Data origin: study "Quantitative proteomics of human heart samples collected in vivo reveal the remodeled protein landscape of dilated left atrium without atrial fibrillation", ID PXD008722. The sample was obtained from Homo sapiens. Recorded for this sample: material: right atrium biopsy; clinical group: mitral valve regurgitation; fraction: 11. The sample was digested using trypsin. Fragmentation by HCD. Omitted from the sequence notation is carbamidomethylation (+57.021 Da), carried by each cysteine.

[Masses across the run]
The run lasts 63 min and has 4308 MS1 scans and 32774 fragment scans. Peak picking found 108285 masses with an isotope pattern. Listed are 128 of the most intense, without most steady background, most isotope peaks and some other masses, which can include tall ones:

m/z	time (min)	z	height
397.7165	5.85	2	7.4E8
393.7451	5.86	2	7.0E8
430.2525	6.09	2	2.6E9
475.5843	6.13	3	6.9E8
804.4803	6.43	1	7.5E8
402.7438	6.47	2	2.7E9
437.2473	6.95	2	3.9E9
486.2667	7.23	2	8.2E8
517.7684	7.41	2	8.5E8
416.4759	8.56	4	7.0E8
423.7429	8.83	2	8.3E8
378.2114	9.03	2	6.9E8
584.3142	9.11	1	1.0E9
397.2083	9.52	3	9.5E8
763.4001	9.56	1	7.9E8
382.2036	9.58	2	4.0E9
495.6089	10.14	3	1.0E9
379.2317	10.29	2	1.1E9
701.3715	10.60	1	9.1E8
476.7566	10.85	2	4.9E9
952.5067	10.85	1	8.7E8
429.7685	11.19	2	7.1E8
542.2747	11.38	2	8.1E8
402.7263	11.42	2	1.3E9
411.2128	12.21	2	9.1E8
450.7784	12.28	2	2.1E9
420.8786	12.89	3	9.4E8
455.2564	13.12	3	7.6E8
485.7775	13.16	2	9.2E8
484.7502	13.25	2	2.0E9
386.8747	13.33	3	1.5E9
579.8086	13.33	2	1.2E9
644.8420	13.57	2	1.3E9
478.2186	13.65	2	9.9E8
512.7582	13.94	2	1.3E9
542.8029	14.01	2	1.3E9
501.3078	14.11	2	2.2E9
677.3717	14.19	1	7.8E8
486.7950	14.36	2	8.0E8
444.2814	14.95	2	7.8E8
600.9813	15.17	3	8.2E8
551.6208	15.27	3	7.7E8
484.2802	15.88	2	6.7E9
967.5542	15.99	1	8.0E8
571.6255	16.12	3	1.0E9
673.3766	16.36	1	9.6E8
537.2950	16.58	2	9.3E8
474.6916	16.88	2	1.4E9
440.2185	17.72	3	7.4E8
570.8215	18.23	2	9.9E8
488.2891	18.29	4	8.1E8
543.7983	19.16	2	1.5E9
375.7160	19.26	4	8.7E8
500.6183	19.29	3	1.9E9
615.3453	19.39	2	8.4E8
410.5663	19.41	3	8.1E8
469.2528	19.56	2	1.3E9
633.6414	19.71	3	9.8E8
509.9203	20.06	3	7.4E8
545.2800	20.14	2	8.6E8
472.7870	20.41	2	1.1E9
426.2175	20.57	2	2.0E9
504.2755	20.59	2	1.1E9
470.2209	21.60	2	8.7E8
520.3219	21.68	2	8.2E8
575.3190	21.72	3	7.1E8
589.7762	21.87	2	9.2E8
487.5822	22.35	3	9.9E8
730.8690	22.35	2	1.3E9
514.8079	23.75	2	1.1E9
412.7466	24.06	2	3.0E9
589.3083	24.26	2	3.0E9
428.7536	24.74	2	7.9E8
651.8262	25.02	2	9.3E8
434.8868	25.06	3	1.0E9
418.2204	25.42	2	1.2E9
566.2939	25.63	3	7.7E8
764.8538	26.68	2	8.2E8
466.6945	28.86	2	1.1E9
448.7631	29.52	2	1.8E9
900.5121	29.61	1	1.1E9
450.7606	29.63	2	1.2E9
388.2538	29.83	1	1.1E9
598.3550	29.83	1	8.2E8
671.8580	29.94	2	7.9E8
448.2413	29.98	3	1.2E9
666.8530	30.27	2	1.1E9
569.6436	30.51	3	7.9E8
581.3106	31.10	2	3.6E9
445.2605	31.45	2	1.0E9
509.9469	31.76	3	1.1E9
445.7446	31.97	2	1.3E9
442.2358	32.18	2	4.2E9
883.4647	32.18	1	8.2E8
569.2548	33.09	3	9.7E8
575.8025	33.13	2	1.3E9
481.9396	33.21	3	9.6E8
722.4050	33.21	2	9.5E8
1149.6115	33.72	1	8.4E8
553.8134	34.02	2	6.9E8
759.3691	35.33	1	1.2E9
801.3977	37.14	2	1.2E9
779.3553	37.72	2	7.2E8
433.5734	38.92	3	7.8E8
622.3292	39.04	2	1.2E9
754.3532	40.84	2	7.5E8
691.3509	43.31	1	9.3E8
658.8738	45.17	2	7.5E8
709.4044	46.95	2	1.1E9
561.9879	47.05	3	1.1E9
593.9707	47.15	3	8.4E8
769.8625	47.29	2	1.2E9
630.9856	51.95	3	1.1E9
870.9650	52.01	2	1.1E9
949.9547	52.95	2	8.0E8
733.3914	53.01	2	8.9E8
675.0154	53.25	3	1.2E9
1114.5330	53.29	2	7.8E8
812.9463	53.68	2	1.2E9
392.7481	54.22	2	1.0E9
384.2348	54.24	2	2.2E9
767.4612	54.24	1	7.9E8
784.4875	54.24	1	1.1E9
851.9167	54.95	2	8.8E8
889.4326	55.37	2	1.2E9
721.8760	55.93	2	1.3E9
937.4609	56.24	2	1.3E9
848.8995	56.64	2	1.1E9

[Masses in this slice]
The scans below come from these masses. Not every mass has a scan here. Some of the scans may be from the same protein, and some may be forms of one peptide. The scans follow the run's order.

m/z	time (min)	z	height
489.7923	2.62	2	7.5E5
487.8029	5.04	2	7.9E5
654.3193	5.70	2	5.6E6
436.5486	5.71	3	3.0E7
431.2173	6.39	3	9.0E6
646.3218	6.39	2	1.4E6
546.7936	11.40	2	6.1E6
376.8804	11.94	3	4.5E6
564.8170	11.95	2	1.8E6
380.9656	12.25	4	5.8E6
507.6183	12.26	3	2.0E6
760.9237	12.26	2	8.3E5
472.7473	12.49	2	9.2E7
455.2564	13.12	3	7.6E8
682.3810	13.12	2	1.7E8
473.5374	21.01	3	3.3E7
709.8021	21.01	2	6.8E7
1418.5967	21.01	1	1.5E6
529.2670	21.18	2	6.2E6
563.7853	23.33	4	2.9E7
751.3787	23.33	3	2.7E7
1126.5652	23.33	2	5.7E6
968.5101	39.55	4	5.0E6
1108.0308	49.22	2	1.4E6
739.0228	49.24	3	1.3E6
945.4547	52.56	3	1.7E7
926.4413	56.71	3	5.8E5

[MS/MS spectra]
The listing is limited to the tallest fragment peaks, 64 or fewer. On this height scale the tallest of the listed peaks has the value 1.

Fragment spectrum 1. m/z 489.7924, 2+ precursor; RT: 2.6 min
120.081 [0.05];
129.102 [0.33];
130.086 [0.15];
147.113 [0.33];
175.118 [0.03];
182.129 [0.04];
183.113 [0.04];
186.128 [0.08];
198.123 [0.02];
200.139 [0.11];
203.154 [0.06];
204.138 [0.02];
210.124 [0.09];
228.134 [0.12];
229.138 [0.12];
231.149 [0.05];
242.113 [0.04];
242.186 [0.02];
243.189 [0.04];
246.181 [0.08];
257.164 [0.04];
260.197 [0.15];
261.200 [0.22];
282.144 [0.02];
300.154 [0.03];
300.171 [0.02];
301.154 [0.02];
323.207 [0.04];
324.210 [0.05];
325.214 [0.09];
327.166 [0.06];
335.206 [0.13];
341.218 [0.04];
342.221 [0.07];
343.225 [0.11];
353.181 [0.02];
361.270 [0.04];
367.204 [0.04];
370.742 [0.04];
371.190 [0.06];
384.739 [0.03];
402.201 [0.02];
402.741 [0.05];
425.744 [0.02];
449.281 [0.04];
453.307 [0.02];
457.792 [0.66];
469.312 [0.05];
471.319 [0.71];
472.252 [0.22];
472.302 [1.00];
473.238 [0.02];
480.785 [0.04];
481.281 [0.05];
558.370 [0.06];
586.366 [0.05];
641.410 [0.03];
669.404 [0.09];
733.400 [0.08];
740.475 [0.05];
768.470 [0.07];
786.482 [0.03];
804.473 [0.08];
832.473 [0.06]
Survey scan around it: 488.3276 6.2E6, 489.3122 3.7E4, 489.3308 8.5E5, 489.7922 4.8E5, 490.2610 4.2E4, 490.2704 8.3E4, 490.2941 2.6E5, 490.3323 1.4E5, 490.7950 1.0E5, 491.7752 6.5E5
Candidate: KRTTVM(ox)VK (confidence 0.90)
Source protein: Alpha-2-macroglobulin (A2M, P01023)
Annotated peaks:
m/z 129.102: y1-H2O
m/z 130.086: y1-NH3
m/z 147.113: y1
m/z 246.181: y2
m/z 367.204: b6 2+
m/z 425.744: y7 2+
m/z 457.792: p-CH4SO 2+
m/z 480.785: p-H2O 2+
m/z 481.281: p-NH3 2+
m/z 558.370: a5
m/z 586.366: b5
m/z 669.404: b6-CH4SO
m/z 733.400: b6
m/z 768.470: b7-CH4SO
m/z 786.482: y7-CH4SO
m/z 804.473: a7
m/z 832.473: b7

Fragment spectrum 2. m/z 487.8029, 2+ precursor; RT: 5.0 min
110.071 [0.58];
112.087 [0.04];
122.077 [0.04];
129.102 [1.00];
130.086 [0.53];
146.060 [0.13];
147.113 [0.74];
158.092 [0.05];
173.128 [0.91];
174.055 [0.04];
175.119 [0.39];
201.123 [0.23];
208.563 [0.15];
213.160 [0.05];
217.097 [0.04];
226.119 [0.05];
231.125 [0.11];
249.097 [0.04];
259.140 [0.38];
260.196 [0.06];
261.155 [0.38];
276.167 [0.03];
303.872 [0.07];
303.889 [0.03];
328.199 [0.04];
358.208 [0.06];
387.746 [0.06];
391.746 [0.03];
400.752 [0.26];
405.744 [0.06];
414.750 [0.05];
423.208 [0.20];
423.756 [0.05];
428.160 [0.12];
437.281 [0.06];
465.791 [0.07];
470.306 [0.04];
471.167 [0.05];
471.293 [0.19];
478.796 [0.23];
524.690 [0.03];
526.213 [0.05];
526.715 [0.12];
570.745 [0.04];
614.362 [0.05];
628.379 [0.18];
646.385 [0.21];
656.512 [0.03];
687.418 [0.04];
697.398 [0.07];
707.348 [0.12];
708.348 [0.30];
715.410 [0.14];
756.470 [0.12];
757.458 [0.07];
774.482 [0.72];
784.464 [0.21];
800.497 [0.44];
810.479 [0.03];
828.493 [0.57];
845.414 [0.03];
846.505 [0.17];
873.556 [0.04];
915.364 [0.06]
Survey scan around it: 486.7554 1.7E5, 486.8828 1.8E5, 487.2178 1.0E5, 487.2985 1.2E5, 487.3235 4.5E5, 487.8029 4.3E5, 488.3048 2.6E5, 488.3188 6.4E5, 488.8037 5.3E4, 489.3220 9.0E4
Candidate: TVKRETLK (confidence 0.99)
Source protein: Exportin-1 (XPO1, O14980)
Annotated peaks:
m/z 112.087: Imm-R-NH3
m/z 129.102: y1-H2O
m/z 130.086: y1-NH3
m/z 147.113: y1
m/z 173.128: a2
m/z 201.123: b2
m/z 260.196: y2
m/z 358.208: b6 2+
m/z 387.746: y6 2+
m/z 405.744: b7-H2O 2+
m/z 414.750: b7 2+
m/z 437.281: y7 2+
m/z 478.796: p-H2O 2+
m/z 614.362: b5
m/z 628.379: y5-H2O
m/z 646.385: y5
m/z 687.418: a6
m/z 697.398: b6-H2O
m/z 715.410: b6
m/z 756.470: y6-H2O
m/z 757.458: y6-NH3
m/z 774.482: y6
m/z 800.497: a7
m/z 810.479: b7-H2O
m/z 828.493: b7
m/z 873.556: y7

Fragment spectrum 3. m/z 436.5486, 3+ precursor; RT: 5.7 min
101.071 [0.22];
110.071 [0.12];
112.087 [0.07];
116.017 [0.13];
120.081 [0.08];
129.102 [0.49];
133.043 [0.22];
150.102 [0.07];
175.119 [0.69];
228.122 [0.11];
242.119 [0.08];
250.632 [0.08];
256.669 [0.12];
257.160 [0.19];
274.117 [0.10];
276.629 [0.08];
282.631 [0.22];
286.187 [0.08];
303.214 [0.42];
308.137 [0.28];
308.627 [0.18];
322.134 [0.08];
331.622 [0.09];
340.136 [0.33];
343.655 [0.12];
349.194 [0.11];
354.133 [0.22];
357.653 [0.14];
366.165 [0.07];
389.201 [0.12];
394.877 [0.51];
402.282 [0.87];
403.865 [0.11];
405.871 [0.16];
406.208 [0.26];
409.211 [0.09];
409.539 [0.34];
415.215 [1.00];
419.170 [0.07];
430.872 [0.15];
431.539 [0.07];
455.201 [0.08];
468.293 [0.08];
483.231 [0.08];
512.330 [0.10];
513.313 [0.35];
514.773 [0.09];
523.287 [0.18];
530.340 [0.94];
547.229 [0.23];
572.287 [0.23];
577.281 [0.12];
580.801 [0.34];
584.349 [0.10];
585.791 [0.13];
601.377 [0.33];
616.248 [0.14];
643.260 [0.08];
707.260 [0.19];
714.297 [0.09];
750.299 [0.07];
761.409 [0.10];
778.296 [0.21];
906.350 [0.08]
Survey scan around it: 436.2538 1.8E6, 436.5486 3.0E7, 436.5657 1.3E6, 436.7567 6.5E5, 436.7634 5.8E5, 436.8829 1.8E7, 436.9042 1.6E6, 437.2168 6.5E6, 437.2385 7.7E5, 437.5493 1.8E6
Candidate: M(ox)DRQCAQVKR (confidence 0.99)
Source protein: Caveolae-associated protein 2 (CAVIN2, O95810)
Annotated peaks:
m/z 101.071: Imm-Q
m/z 112.087: Imm-R-NH3
m/z 133.043: Imm-C(cam)
m/z 175.119: y1
m/z 257.160: y4-NH3 2+
m/z 274.117: b4 2+
m/z 286.187: y2-NH3
m/z 303.214: y2
m/z 349.194: y8 3+
m/z 354.133: b5 2+
m/z 402.282: y3
m/z 415.215: p-CH4SO 3+
m/z 419.170: b3
m/z 430.872: p-NH3 3+
m/z 483.231: b4-CH4SO
m/z 512.330: y4-H2O
m/z 513.313: y4-NH3
m/z 514.773: y8-NH3 2+
m/z 523.287: y8 2+
m/z 530.340: y4
m/z 547.229: b4
m/z 572.287: y9-NH3 2+
m/z 580.801: y9 2+
m/z 584.349: y5-NH3
m/z 601.377: y5
m/z 643.260: b5-CH4SO
m/z 707.260: b5
m/z 714.297: b6-CH4SO
m/z 750.299: a6
m/z 761.409: y6
m/z 778.296: b6
m/z 906.350: b7

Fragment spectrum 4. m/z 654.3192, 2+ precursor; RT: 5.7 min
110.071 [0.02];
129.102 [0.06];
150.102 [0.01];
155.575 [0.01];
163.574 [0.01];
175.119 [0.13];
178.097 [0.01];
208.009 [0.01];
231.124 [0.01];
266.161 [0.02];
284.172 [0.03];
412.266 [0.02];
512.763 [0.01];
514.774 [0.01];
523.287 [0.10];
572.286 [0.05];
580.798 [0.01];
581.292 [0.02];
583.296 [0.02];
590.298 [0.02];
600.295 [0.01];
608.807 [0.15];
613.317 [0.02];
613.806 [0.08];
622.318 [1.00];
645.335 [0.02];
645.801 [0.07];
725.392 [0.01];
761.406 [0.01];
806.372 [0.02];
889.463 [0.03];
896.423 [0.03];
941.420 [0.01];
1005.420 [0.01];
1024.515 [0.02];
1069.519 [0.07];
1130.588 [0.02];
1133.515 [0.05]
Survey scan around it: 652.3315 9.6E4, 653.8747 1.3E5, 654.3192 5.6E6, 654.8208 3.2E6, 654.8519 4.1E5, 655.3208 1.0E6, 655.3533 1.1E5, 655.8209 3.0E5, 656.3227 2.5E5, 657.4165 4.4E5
Same neutral mass as scan 3, at another charge and at about the same time. The peaks in common include that scan's y1, y6, y8 2+ and y9 2+.
Candidate: M(ox)DRQCAQVKR (confidence 0.99)
Source protein: Caveolae-associated protein 2 (CAVIN2, O95810)
Annotated peaks:
m/z 175.119: y1
m/z 514.774: y8-NH3 2+
m/z 523.287: y8 2+
m/z 572.286: y9-NH3 2+
m/z 580.798: y9 2+
m/z 622.318: p-CH4SO 2+
m/z 645.801: p-NH3 2+
m/z 761.406: y6
m/z 889.463: y7
m/z 941.420: b8-CH4SO
m/z 1005.420: b8
m/z 1069.519: b9-CH4SO
m/z 1133.515: b9

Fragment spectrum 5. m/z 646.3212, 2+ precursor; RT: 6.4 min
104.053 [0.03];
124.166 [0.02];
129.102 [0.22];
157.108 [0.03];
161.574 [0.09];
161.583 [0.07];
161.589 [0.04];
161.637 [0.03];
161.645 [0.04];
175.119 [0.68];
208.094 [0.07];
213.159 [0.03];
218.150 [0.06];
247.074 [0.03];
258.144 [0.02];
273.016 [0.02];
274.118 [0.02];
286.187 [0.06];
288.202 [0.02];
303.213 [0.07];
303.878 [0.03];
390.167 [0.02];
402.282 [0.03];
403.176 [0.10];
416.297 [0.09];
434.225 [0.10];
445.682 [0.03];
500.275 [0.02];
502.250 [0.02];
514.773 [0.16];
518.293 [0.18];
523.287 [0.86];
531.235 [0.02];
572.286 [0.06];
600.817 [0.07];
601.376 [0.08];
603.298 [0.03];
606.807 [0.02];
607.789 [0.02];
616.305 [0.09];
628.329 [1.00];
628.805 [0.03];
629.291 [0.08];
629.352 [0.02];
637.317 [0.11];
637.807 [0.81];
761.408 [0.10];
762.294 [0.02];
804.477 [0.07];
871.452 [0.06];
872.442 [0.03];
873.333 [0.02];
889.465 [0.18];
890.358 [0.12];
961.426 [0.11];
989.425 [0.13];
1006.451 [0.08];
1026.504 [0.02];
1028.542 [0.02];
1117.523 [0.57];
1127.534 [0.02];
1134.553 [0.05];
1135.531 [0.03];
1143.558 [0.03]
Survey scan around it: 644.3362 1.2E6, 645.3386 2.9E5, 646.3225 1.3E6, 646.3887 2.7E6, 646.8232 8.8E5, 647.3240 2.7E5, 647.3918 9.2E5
Relative to scan 4, the neutral mass is about 16.00 Da lighter. Recurring here: scan 4's y1, y6, y7 and y8 2+. Moved by the same mass: that scan's b8 to 989.425, b9 to 1117.523.
Candidate: MDRQCAQVKR (confidence 0.99)
Source protein: Caveolae-associated protein 2 (CAVIN2, O95810)
Annotated peaks:
m/z 104.053: Imm-M
m/z 157.108: y1-H2O
m/z 175.119: y1
m/z 247.074: b2
m/z 286.187: y2-NH3
m/z 303.213: y2
m/z 402.282: y3
m/z 403.176: b3
m/z 445.682: b7 2+
m/z 514.773: y8-NH3 2+
m/z 523.287: y8 2+
m/z 531.235: b4
m/z 572.286: y9-NH3 2+
m/z 601.376: y5
m/z 637.317: p-H2O 2+
m/z 637.807: p-NH3 2+
m/z 761.408: y6
m/z 762.294: b6
m/z 872.442: y7-NH3
m/z 873.333: b7-NH3
m/z 889.465: y7
m/z 890.358: b7
m/z 961.426: a8
m/z 989.425: b8
m/z 1028.542: y8-NH3
m/z 1117.523: b9
m/z 1143.558: y9-NH3

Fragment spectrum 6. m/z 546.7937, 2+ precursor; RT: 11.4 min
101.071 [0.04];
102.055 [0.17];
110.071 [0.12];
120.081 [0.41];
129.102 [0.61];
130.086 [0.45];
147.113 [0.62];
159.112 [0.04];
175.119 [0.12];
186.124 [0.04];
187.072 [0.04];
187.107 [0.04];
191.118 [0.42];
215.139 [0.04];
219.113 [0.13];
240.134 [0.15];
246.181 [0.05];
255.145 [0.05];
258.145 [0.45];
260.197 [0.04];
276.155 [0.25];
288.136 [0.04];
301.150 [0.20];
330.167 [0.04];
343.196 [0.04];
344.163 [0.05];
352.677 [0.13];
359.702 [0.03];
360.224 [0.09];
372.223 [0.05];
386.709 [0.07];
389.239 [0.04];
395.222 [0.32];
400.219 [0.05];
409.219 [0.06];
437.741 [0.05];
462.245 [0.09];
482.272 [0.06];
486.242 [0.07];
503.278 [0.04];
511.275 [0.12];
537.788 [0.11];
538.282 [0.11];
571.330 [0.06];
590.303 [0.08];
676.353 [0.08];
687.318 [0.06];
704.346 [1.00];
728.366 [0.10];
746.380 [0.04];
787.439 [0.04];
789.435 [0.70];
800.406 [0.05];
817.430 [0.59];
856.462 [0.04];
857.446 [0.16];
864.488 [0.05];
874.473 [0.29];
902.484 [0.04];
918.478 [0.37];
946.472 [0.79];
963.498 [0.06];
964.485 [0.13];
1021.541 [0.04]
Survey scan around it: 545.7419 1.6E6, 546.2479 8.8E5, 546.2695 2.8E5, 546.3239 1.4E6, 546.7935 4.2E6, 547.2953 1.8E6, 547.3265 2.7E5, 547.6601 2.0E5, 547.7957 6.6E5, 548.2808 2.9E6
Candidate: AFSRQNIEK (confidence 0.99)
Source protein: Caveolae-associated protein 2 (CAVIN2, O95810)
Annotated peaks:
m/z 101.071: Imm-Q
m/z 102.055: Imm-E
m/z 120.081: Imm-F
m/z 129.102: y1-H2O
m/z 130.086: y1-NH3
m/z 147.113: y1
m/z 191.118: a2
m/z 219.113: b2
m/z 258.145: y2-H2O
m/z 276.155: y2
m/z 288.136: b3-H2O
m/z 344.163: b6-NH3 2+
m/z 352.677: b6 2+
m/z 389.239: y3
m/z 409.219: b7 2+
m/z 437.741: y7 2+
m/z 462.245: b4
m/z 486.242: internal-SRQN
m/z 503.278: y4
m/z 511.275: y8 2+
m/z 537.788: p-H2O 2+
m/z 538.282: p-NH3 2+
m/z 590.303: b5
m/z 676.353: a6
m/z 687.318: b6-NH3
m/z 704.346: b6
m/z 787.439: y6
m/z 789.435: a7
m/z 800.406: b7-NH3
m/z 817.430: b7
m/z 856.462: y7-H2O
m/z 857.446: y7-NH3
m/z 874.473: y7
m/z 918.478: a8
m/z 946.472: b8
m/z 1021.541: y8

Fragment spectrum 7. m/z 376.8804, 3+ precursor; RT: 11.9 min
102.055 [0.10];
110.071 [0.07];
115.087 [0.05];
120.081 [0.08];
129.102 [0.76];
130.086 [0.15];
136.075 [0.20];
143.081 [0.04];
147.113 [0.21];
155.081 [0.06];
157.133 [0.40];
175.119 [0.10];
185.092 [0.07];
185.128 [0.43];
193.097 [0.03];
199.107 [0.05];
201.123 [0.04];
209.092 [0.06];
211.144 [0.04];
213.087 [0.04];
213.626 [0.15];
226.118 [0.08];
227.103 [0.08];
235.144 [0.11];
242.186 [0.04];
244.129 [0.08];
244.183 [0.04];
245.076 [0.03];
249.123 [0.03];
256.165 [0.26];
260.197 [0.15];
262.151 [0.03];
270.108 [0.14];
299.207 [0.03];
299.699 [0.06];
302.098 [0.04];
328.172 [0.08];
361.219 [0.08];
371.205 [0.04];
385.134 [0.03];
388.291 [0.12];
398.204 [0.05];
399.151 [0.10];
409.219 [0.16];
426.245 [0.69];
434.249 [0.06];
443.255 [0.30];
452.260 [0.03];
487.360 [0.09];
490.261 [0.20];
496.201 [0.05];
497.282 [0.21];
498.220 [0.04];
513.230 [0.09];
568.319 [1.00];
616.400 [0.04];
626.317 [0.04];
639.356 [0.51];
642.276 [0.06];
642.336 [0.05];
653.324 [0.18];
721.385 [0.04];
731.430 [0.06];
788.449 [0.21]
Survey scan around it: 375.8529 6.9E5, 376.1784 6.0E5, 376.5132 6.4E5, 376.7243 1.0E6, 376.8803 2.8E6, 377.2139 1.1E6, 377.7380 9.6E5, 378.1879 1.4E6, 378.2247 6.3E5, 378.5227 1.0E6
Candidate: KDPGN(deam)EVKLK (confidence 0.99)
Source protein: Enoyl-CoA delta isomerase 2 (ECI2, O75521)
Annotated peaks:
m/z 102.055: Imm-E
m/z 129.102: y1-H2O
m/z 130.086: y1-NH3
m/z 147.113: y1
m/z 226.118: b2-H2O
m/z 227.103: b2-NH3
m/z 242.186: y2-H2O
m/z 244.129: b2
m/z 244.183: y4 2+
m/z 260.197: y2
m/z 270.108: internal-DPG
m/z 299.699: y5-H2O 2+
m/z 302.098: internal-GN(deam)E
m/z 371.205: p-NH3 3+
m/z 385.134: internal-DPGN(deam)
m/z 388.291: y3
m/z 398.204: b4
m/z 399.151: internal-PGN(deam)E
m/z 434.249: y8-H2O 2+
m/z 443.255: y8 2+
m/z 487.360: y4
m/z 496.201: b5-NH3
m/z 498.220: internal-PGN(deam)EV
m/z 513.230: b5
m/z 616.400: y5
m/z 626.317: internal-PGN(deam)EVK
m/z 642.276: b6
m/z 731.430: y6
m/z 788.449: y7

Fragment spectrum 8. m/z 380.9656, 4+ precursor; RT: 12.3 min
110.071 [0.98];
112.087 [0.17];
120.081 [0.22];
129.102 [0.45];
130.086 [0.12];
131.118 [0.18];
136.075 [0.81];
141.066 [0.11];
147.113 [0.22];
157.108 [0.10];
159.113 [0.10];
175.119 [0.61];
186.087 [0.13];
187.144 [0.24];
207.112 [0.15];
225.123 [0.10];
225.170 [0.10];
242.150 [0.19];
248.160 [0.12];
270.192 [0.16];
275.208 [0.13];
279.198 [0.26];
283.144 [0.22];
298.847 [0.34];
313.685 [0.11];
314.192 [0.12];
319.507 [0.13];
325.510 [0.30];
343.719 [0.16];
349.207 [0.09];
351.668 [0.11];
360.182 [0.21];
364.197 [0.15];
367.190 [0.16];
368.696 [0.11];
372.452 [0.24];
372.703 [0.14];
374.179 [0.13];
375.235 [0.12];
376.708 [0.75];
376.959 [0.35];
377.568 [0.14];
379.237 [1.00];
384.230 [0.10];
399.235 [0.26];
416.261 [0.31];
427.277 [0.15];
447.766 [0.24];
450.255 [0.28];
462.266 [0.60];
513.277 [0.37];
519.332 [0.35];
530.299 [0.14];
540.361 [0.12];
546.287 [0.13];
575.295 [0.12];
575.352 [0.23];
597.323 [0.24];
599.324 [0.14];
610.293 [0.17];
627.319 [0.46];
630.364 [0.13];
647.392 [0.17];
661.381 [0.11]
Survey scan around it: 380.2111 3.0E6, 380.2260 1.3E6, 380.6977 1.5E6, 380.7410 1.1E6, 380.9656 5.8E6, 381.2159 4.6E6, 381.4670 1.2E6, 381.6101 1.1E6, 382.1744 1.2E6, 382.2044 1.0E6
Candidate: RLENNHAQ(deam)LLRR (confidence 0.99)
Source protein: Caveolae-associated protein 2 (CAVIN2, O95810)
Annotated peaks:
m/z 110.071: Imm-H
m/z 112.087: Imm-R-NH3
m/z 157.108: y1-H2O
m/z 175.119: y1
m/z 270.192: b2
m/z 279.198: y4 2+
m/z 298.847: y7 3+
m/z 314.192: y2-NH3
m/z 343.719: y5 2+
m/z 374.179: b6-NH3 2+
m/z 376.708: p-NH3 4+
m/z 376.959: p-NH3 4+ isotope
m/z 379.237: y6 2+
m/z 399.235: b3
m/z 427.277: y3-NH3
m/z 447.766: y7 2+
m/z 513.277: b4
m/z 540.361: y4-NH3
m/z 599.324: a5
m/z 610.293: b5-NH3
m/z 627.319: b5

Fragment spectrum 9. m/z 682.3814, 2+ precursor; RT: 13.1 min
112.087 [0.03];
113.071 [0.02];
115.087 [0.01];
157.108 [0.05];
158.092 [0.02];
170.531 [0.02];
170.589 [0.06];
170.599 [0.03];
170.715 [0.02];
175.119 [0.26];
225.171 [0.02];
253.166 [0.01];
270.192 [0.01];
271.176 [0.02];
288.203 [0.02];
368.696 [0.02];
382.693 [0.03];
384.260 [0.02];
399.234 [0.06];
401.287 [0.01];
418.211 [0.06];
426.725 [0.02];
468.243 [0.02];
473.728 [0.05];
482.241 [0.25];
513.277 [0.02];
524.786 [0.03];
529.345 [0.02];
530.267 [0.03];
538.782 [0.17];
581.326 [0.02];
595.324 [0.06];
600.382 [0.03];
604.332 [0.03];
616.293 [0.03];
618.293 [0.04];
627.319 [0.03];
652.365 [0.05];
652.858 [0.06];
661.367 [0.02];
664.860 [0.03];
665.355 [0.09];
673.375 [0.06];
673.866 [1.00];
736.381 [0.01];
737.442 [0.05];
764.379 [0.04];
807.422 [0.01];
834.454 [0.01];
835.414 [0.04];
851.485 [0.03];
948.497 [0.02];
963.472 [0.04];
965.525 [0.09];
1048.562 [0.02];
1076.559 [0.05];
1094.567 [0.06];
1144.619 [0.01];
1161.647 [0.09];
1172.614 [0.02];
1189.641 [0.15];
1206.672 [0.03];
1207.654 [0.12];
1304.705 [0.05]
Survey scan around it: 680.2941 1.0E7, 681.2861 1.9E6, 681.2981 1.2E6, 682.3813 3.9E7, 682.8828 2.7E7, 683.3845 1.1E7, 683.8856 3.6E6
Compared with scan 8, the neutral mass is about 157.09 Da lighter. Shared peaks include that scan's b2, b3, b4, b5 and y1.
Candidate: RLENNHAQLLR (confidence 0.99)
Source protein: Caveolae-associated protein 2 (CAVIN2, O95810)
Annotated peaks:
m/z 112.087: Imm-R-NH3
m/z 157.108: y1-H2O
m/z 158.092: y1-NH3
m/z 175.119: y1
m/z 253.166: b2-NH3
m/z 270.192: b2
m/z 271.176: y2-NH3
m/z 288.203: y2
m/z 382.693: b6 2+
m/z 384.260: y3-NH3
m/z 399.234: b3
m/z 401.287: y3
m/z 418.211: b7 2+
m/z 473.728: b8-NH3 2+
m/z 482.241: b8 2+
m/z 513.277: b4
m/z 529.345: y4
m/z 530.267: b9-NH3 2+
m/z 538.782: b9 2+
m/z 595.324: b10 2+
m/z 600.382: y5
m/z 604.332: y10 2+
m/z 627.319: b5
m/z 673.375: p-H2O 2+
m/z 673.866: p-NH3 2+
m/z 736.381: a6
m/z 737.442: y6
m/z 764.379: b6
m/z 807.422: a7
m/z 834.454: y7-NH3
m/z 835.414: b7
m/z 851.485: y7
m/z 948.497: y8-NH3
m/z 963.472: b8
m/z 965.525: y8
m/z 1048.562: a9
m/z 1076.559: b9
m/z 1094.567: y9
m/z 1161.647: a10
m/z 1172.614: b10-NH3
m/z 1189.641: b10
m/z 1207.654: y10

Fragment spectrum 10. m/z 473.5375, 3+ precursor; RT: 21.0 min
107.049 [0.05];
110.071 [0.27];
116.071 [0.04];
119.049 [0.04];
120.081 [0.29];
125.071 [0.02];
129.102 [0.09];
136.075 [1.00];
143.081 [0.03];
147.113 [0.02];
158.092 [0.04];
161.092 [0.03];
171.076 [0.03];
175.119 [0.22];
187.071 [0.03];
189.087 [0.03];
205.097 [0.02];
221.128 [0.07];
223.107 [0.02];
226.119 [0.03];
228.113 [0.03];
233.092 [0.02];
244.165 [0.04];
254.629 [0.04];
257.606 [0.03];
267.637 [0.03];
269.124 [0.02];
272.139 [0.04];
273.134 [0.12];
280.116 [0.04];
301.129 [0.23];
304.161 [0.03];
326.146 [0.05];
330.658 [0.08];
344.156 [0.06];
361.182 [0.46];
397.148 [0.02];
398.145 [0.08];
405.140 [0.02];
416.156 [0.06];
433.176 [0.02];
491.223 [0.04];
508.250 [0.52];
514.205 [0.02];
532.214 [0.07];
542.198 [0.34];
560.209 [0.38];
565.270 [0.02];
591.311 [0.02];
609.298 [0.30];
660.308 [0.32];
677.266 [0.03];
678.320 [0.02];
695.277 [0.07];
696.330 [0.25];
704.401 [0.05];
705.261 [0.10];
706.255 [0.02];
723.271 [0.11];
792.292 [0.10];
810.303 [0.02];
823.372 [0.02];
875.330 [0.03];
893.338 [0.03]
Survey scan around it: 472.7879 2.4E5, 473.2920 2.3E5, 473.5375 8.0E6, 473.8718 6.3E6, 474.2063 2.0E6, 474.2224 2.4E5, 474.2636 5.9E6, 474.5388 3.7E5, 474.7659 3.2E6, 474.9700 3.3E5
Candidate: HYDGSYSTFGER (confidence 0.99)
Source protein: Alpha-2-macroglobulin (A2M, P01023)
Annotated peaks:
m/z 110.071: Imm-H
m/z 120.081: Imm-F
m/z 136.075: Imm-Y
m/z 158.092: y1-NH3
m/z 161.092: internal-ST-CO
m/z 171.076: internal-ST-H2O
m/z 175.119: y1
m/z 187.071: internal-GE
m/z 189.087: internal-ST
m/z 205.097: internal-FG
m/z 254.629: y4 2+
m/z 273.134: a2
m/z 301.129: b2
m/z 304.161: y2
m/z 344.156: y3-NH3
m/z 361.182: y3
m/z 398.145: b3-H2O
m/z 416.156: b3
m/z 491.223: y4-NH3
m/z 508.250: y4
m/z 532.214: a5
m/z 542.198: b5-H2O
m/z 560.209: b5
m/z 609.298: y5
m/z 678.320: y6-H2O
m/z 695.277: a6
m/z 696.330: y6
m/z 705.261: b6-H2O
m/z 723.271: b6
m/z 792.292: b7-H2O
m/z 810.303: b7
m/z 893.338: b8-H2O

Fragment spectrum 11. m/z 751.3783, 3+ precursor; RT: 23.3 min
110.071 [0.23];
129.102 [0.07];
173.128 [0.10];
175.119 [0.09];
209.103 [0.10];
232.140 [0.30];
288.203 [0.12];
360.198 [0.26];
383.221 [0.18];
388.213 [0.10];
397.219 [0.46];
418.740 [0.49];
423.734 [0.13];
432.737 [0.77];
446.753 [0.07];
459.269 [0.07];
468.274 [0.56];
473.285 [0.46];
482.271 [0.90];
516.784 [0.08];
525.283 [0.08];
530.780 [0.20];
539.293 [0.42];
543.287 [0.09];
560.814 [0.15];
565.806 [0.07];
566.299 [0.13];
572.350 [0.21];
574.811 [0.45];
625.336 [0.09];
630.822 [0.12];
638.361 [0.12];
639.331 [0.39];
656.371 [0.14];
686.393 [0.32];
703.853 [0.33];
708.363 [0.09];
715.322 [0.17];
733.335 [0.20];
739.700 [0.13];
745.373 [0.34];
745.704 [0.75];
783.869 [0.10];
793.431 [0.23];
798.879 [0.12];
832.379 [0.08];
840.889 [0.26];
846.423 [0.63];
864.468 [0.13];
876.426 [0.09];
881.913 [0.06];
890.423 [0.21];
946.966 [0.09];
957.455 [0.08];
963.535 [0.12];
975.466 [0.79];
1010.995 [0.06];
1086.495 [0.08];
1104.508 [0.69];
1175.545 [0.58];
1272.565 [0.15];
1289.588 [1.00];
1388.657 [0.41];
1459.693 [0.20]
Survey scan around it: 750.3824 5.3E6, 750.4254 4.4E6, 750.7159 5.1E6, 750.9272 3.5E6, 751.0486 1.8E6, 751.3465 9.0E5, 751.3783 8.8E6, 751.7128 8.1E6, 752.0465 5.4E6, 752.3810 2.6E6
Candidate: EREKLHAVNAEECNVLQGR (confidence 0.99)
Source protein: Enoyl-CoA delta isomerase 2 (ECI2, O75521)
Annotated peaks:
m/z 110.071: Imm-H
m/z 175.119: y1
m/z 209.103: internal-HA
m/z 232.140: y2
m/z 360.198: y3
m/z 388.213: b6-H2O 2+
m/z 397.219: b6 2+
m/z 423.734: b7-H2O 2+
m/z 432.737: b7 2+
m/z 473.285: y4
m/z 482.271: b8 2+
m/z 525.283: b4-H2O
m/z 530.780: b9-NH3 2+
m/z 539.293: b9 2+
m/z 543.287: b4
m/z 565.806: b10-H2O 2+
m/z 566.299: b10-NH3 2+
m/z 572.350: y5
m/z 574.811: b10 2+
m/z 630.822: b11-NH3 2+
m/z 638.361: b5-H2O
m/z 639.331: b11 2+
m/z 656.371: b5
m/z 686.393: y6
m/z 703.853: b12 2+
m/z 708.363: y18 3+
m/z 745.373: p-H2O 3+
m/z 745.704: p-NH3 3+
m/z 783.869: b13 2+
m/z 793.431: b6
m/z 798.879: y14 2+
m/z 832.379: b14-NH3 2+
m/z 840.889: b14 2+
m/z 846.423: y7
m/z 864.468: b7
m/z 881.913: b15-NH3 2+
m/z 890.423: b15 2+
m/z 946.966: b16 2+
m/z 957.455: y8-H2O
m/z 963.535: b8
m/z 975.466: y8
m/z 1010.995: b17 2+
m/z 1086.495: y9-H2O
m/z 1104.508: y9
m/z 1175.545: y10
m/z 1272.565: y11-NH3
m/z 1289.588: y11
m/z 1388.657: y12
m/z 1459.693: y13

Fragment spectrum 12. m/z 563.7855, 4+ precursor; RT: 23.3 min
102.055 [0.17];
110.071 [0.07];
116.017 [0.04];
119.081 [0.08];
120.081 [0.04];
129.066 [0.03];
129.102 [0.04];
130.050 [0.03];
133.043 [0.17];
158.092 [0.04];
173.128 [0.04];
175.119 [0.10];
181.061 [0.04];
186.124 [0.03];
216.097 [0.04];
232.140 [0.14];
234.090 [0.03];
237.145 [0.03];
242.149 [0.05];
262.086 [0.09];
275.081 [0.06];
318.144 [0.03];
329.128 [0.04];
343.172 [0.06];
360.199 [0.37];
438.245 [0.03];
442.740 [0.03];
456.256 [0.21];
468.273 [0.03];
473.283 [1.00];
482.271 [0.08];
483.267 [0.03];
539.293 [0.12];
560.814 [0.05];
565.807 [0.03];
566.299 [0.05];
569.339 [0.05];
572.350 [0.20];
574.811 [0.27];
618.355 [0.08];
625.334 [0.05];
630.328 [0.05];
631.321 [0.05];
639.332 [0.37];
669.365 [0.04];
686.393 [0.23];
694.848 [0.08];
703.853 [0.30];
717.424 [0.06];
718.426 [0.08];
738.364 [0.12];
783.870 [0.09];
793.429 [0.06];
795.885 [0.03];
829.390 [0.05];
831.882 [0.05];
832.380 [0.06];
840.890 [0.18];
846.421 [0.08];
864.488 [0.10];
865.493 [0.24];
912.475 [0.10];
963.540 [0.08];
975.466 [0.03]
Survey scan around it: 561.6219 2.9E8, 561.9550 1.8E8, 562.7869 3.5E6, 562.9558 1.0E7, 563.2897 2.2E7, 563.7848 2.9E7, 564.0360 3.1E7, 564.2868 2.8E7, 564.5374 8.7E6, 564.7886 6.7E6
The same neutral mass as scan 11, in a different charge state and at about the same time. Shared peaks include scan 11's y1, y2, y3, y4, y5, y6, y7 and y8.
Candidate: EREKLHAVNAEECNVLQGR (confidence 0.99)
Source protein: Enoyl-CoA delta isomerase 2 (ECI2, O75521)
Annotated peaks:
m/z 102.055: a1
m/z 110.071: Imm-H
m/z 133.043: Imm-C(cam)
m/z 158.092: y1-NH3
m/z 175.119: y1
m/z 232.140: y2
m/z 237.145: y4 2+
m/z 242.149: internal-LQ
m/z 275.081: internal-CN
m/z 343.172: y3-NH3
m/z 360.199: y3
m/z 456.256: y4-NH3
m/z 473.283: y4
m/z 482.271: b8 2+
m/z 539.293: b9 2+
m/z 565.807: b10-H2O 2+
m/z 566.299: b10-NH3 2+
m/z 572.350: y5
m/z 574.811: b10 2+
m/z 630.328: b11-H2O 2+
m/z 639.332: b11 2+
m/z 669.365: y6-NH3
m/z 686.393: y6
m/z 694.848: b12-H2O 2+
m/z 703.853: b12 2+
m/z 783.870: b13 2+
m/z 793.429: b6
m/z 829.390: y7-NH3
m/z 831.882: b14-H2O 2+
m/z 832.380: b14-NH3 2+
m/z 840.890: b14 2+
m/z 846.421: y7
m/z 963.540: b8
m/z 975.466: y8

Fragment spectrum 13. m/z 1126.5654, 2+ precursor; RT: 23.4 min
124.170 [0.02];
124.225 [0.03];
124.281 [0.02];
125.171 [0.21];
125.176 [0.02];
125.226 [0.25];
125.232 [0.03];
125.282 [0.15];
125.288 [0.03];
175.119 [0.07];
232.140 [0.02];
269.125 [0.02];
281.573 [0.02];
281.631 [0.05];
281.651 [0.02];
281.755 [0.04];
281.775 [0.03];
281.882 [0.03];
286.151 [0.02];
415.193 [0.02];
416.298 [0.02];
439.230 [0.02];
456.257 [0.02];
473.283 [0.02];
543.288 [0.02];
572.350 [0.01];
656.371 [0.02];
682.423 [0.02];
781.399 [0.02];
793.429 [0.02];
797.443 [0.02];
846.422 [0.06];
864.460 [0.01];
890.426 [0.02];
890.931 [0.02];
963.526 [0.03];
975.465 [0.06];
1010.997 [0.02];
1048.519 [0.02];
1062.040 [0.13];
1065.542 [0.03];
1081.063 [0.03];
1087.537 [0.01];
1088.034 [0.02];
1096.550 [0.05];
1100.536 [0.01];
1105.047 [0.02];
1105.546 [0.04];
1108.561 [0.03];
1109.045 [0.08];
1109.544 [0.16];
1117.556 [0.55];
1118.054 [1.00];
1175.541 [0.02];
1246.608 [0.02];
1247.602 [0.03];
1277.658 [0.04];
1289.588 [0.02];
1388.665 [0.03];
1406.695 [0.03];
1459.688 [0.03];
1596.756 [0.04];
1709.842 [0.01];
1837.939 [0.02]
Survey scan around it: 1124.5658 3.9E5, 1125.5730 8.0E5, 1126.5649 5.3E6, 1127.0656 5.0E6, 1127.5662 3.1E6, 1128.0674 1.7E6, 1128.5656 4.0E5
The same neutral mass as scan 11, at another charge and at about the same time. The peaks in common include scan 11's y4, y5, y7, y8, y10, y11, y12 and y13.
Candidate: EREKLHAVNAEECNVLQGR (confidence 0.99)
Source protein: Enoyl-CoA delta isomerase 2 (ECI2, O75521)
Annotated peaks:
m/z 175.119: y1
m/z 232.140: y2
m/z 269.125: b2-NH3
m/z 286.151: b2
m/z 415.193: b3
m/z 456.257: y4-NH3
m/z 473.283: y4
m/z 543.288: b4
m/z 572.350: y5
m/z 656.371: b5
m/z 793.429: b6
m/z 846.422: y7
m/z 864.460: b7
m/z 890.426: b15 2+
m/z 890.931: b15 2+ isotope
m/z 975.465: y8
m/z 1010.997: b17 2+
m/z 1062.040: y18 2+
m/z 1117.556: p-H2O 2+
m/z 1118.054: p-NH3 2+
m/z 1175.541: y10
m/z 1277.658: b11
m/z 1289.588: y11
m/z 1388.665: y12
m/z 1406.695: b12
m/z 1459.688: y13
m/z 1596.756: y14
m/z 1709.842: y15
m/z 1837.939: y16

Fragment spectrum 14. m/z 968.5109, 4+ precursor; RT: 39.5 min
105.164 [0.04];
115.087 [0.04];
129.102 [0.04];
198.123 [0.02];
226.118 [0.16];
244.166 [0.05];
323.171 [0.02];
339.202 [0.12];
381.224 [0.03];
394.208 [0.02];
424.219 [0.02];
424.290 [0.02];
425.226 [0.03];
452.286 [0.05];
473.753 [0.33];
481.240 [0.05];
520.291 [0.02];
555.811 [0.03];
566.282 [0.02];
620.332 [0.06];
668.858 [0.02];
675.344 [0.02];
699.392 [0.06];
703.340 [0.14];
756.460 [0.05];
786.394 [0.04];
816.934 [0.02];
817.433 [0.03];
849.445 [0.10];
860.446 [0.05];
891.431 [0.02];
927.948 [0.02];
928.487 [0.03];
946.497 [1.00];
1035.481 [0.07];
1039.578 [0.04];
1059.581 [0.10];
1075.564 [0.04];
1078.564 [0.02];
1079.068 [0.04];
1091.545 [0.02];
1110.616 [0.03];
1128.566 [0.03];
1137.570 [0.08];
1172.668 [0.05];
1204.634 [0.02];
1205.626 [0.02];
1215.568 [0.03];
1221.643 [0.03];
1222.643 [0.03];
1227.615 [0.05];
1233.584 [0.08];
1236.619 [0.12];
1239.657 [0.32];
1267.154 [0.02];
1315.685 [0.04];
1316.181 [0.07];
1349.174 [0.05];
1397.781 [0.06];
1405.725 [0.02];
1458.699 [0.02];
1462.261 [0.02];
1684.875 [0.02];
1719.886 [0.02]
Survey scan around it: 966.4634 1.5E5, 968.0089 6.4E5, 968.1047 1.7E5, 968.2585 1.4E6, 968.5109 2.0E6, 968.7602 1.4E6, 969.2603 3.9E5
Candidate: no confident match

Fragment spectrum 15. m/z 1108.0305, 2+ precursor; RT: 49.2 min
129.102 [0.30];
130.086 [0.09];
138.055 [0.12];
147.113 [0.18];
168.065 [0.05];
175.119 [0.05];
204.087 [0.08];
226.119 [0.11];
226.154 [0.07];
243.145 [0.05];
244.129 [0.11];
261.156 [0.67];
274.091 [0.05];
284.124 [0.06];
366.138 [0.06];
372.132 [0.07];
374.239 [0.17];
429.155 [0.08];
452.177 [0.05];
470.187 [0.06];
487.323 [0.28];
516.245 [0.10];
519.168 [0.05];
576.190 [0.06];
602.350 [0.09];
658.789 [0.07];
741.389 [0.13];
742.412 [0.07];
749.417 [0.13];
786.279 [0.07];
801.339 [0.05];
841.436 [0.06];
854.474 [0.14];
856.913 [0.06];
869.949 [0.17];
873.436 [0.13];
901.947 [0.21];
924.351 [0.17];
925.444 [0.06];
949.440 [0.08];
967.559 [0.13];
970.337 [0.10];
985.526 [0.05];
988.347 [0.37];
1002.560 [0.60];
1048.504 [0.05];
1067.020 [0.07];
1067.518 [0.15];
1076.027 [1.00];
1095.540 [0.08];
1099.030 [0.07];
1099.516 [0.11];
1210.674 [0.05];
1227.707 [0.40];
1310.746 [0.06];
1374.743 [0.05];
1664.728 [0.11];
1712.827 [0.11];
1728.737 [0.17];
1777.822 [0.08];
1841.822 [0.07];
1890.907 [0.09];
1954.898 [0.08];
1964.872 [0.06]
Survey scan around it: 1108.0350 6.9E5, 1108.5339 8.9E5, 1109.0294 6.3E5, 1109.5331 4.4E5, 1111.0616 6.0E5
Candidate: (pyro)-QATEGPCNM(ox)PKPGVFDLINK (confidence 0.99)
Source protein: Enoyl-CoA delta isomerase 2 (ECI2, O75521)
Annotated peaks:
m/z 129.102: y1-H2O
m/z 130.086: y1-NH3
m/z 147.113: y1
m/z 226.154: internal-PK
m/z 243.145: y2-H2O
m/z 244.129: y2-NH3
m/z 261.156: y2
m/z 284.124: b3
m/z 372.132: internal-PCN
m/z 374.239: y3
m/z 429.155: internal-GPCN
m/z 452.177: b5-H2O
m/z 470.187: b5
m/z 487.323: y4
m/z 516.245: internal-PGVFD
m/z 519.168: internal-PCNM(ox)
m/z 602.350: y5
m/z 749.417: y6
m/z 841.436: y15-CH4SO 2+
m/z 869.949: y16-CH4SO 2+
m/z 873.436: y15 2+
m/z 901.947: y16 2+
m/z 924.351: b9-CH4SO
m/z 970.337: b9-H2O
m/z 985.526: y9-NH3
m/z 988.347: b9
m/z 1002.560: y9
m/z 1076.027: p-CH4SO 2+
m/z 1099.030: p-H2O 2+
m/z 1099.516: p-NH3 2+
m/z 1210.674: y11-NH3
m/z 1227.707: y11
m/z 1310.746: y12-CH4SO
m/z 1374.743: y12
m/z 1664.728: b16-CH4SO
m/z 1728.737: b16
m/z 1777.822: b17-CH4SO
m/z 1841.822: b17
m/z 1890.907: b18-CH4SO
m/z 1954.898: b18

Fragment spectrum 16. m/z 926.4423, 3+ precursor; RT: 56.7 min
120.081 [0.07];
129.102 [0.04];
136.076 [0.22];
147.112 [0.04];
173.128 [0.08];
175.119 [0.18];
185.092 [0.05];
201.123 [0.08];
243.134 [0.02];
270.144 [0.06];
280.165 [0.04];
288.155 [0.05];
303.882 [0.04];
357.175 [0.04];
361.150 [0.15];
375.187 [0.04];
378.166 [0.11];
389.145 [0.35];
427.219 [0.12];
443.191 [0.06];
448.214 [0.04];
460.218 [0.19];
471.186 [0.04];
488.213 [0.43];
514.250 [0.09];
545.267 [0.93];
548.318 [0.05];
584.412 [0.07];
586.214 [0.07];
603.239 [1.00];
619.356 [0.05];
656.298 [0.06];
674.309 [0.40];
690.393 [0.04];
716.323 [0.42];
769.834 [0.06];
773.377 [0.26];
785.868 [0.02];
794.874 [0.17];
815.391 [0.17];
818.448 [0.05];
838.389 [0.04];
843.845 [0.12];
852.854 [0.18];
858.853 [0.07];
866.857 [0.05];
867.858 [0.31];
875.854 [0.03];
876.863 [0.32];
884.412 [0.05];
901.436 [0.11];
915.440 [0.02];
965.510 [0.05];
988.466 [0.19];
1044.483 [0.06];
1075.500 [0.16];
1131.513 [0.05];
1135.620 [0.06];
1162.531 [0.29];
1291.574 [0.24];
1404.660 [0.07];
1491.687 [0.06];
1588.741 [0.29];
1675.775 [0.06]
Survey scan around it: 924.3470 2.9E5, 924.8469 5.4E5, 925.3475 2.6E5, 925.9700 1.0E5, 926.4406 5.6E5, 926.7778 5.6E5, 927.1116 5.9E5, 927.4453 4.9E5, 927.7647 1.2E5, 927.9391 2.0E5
Candidate: (pyro)-QNYVDLVSSLSPSLESSSQVEPGTDR (confidence 0.99)
Source protein: Enoyl-CoA delta isomerase 2 (ECI2, O75521)
Annotated peaks:
m/z 136.076: Imm-Y
m/z 173.128: internal-SL-CO
m/z 175.119: y1
m/z 185.092: internal-SP
m/z 201.123: internal-SL
m/z 243.134: internal-LE
m/z 270.144: internal-SSL-H2O
m/z 288.155: internal-SSL
m/z 357.175: internal-QVE
m/z 361.150: a3
m/z 375.187: internal-SSLS
m/z 378.166: internal-YVD
m/z 389.145: b3
m/z 427.219: internal-PSLE
m/z 448.214: y4
m/z 460.218: a4
m/z 471.186: b4-NH3
m/z 488.213: b4
m/z 514.250: internal-PSLES
m/z 545.267: y5
m/z 586.214: b5-NH3
m/z 603.239: b5
m/z 656.298: y6-H2O
m/z 674.309: y6
m/z 716.323: b6
m/z 773.377: y7
m/z 785.868: y15-H2O 2+
m/z 794.874: y15 2+
m/z 815.391: b7
m/z 838.389: y16 2+
m/z 884.412: b8-H2O
m/z 901.436: y8
m/z 988.466: y9
m/z 1075.500: y10
m/z 1162.531: y11
m/z 1291.574: y12
m/z 1404.660: y13
m/z 1491.687: y14
m/z 1588.741: y15
m/z 1675.775: y16

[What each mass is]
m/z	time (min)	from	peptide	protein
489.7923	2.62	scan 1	KRTTVM(ox)VK	A2M
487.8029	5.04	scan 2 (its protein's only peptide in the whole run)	TVKRETLK	XPO1 (rests on one peptide)
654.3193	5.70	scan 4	M(ox)DRQCAQVKR	CAVIN2
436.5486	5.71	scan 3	M(ox)DRQCAQVKR	CAVIN2
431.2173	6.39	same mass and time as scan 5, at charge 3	MDRQCAQVKR	CAVIN2
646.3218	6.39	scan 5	MDRQCAQVKR	CAVIN2
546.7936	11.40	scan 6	AFSRQNIEK	CAVIN2
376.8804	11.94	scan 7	KDPGN(deam)EVKLK	ECI2
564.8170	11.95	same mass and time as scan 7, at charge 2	KDPGN(deam)EVKLK	ECI2
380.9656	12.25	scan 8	RLENNHAQ(deam)LLRR	CAVIN2
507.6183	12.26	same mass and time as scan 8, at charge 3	RLENNHAQ(deam)LLRR	CAVIN2
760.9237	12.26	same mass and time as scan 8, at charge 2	RLENNHAQ(deam)LLRR	CAVIN2
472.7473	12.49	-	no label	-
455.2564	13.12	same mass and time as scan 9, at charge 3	RLENNHAQLLR	CAVIN2
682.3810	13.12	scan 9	RLENNHAQLLR	CAVIN2
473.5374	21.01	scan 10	HYDGSYSTFGER	A2M
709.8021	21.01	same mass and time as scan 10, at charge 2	HYDGSYSTFGER	A2M
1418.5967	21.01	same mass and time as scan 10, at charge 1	HYDGSYSTFGER	A2M
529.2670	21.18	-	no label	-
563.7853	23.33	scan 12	EREKLHAVNAEECNVLQGR	ECI2
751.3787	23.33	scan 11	EREKLHAVNAEECNVLQGR	ECI2
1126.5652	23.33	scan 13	EREKLHAVNAEECNVLQGR	ECI2
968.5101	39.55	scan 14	no label	-
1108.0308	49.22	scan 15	(pyro)-QATEGPCNM(ox)PKPGVFDLINK	ECI2
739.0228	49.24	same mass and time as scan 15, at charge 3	(pyro)-QATEGPCNM(ox)PKPGVFDLINK	ECI2
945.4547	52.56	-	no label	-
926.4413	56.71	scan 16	(pyro)-QNYVDLVSSLSPSLESSSQVEPGTDR	ECI2

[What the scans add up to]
- Scans 1 and 10: 2 peptides of Alpha-2-macroglobulin (A2M, P01023). These scans cover residues 116-123 and 1020-1031 of its 1474 residues.
- Scans 3, 4, 5, 6, 8 and 9: 4 peptides of Caveolae-associated protein 2 (CAVIN2, O95810). These scans cover residues 132-152 and 245-253 of its 425 residues.
- Scans 7, 11, 12, 13, 15 and 16: 4 peptides of Enoyl-CoA delta isomerase 2 (ECI2, O75521). These scans cover residues 55-64, 71-90, 109-134 and 356-374 of its 394 residues.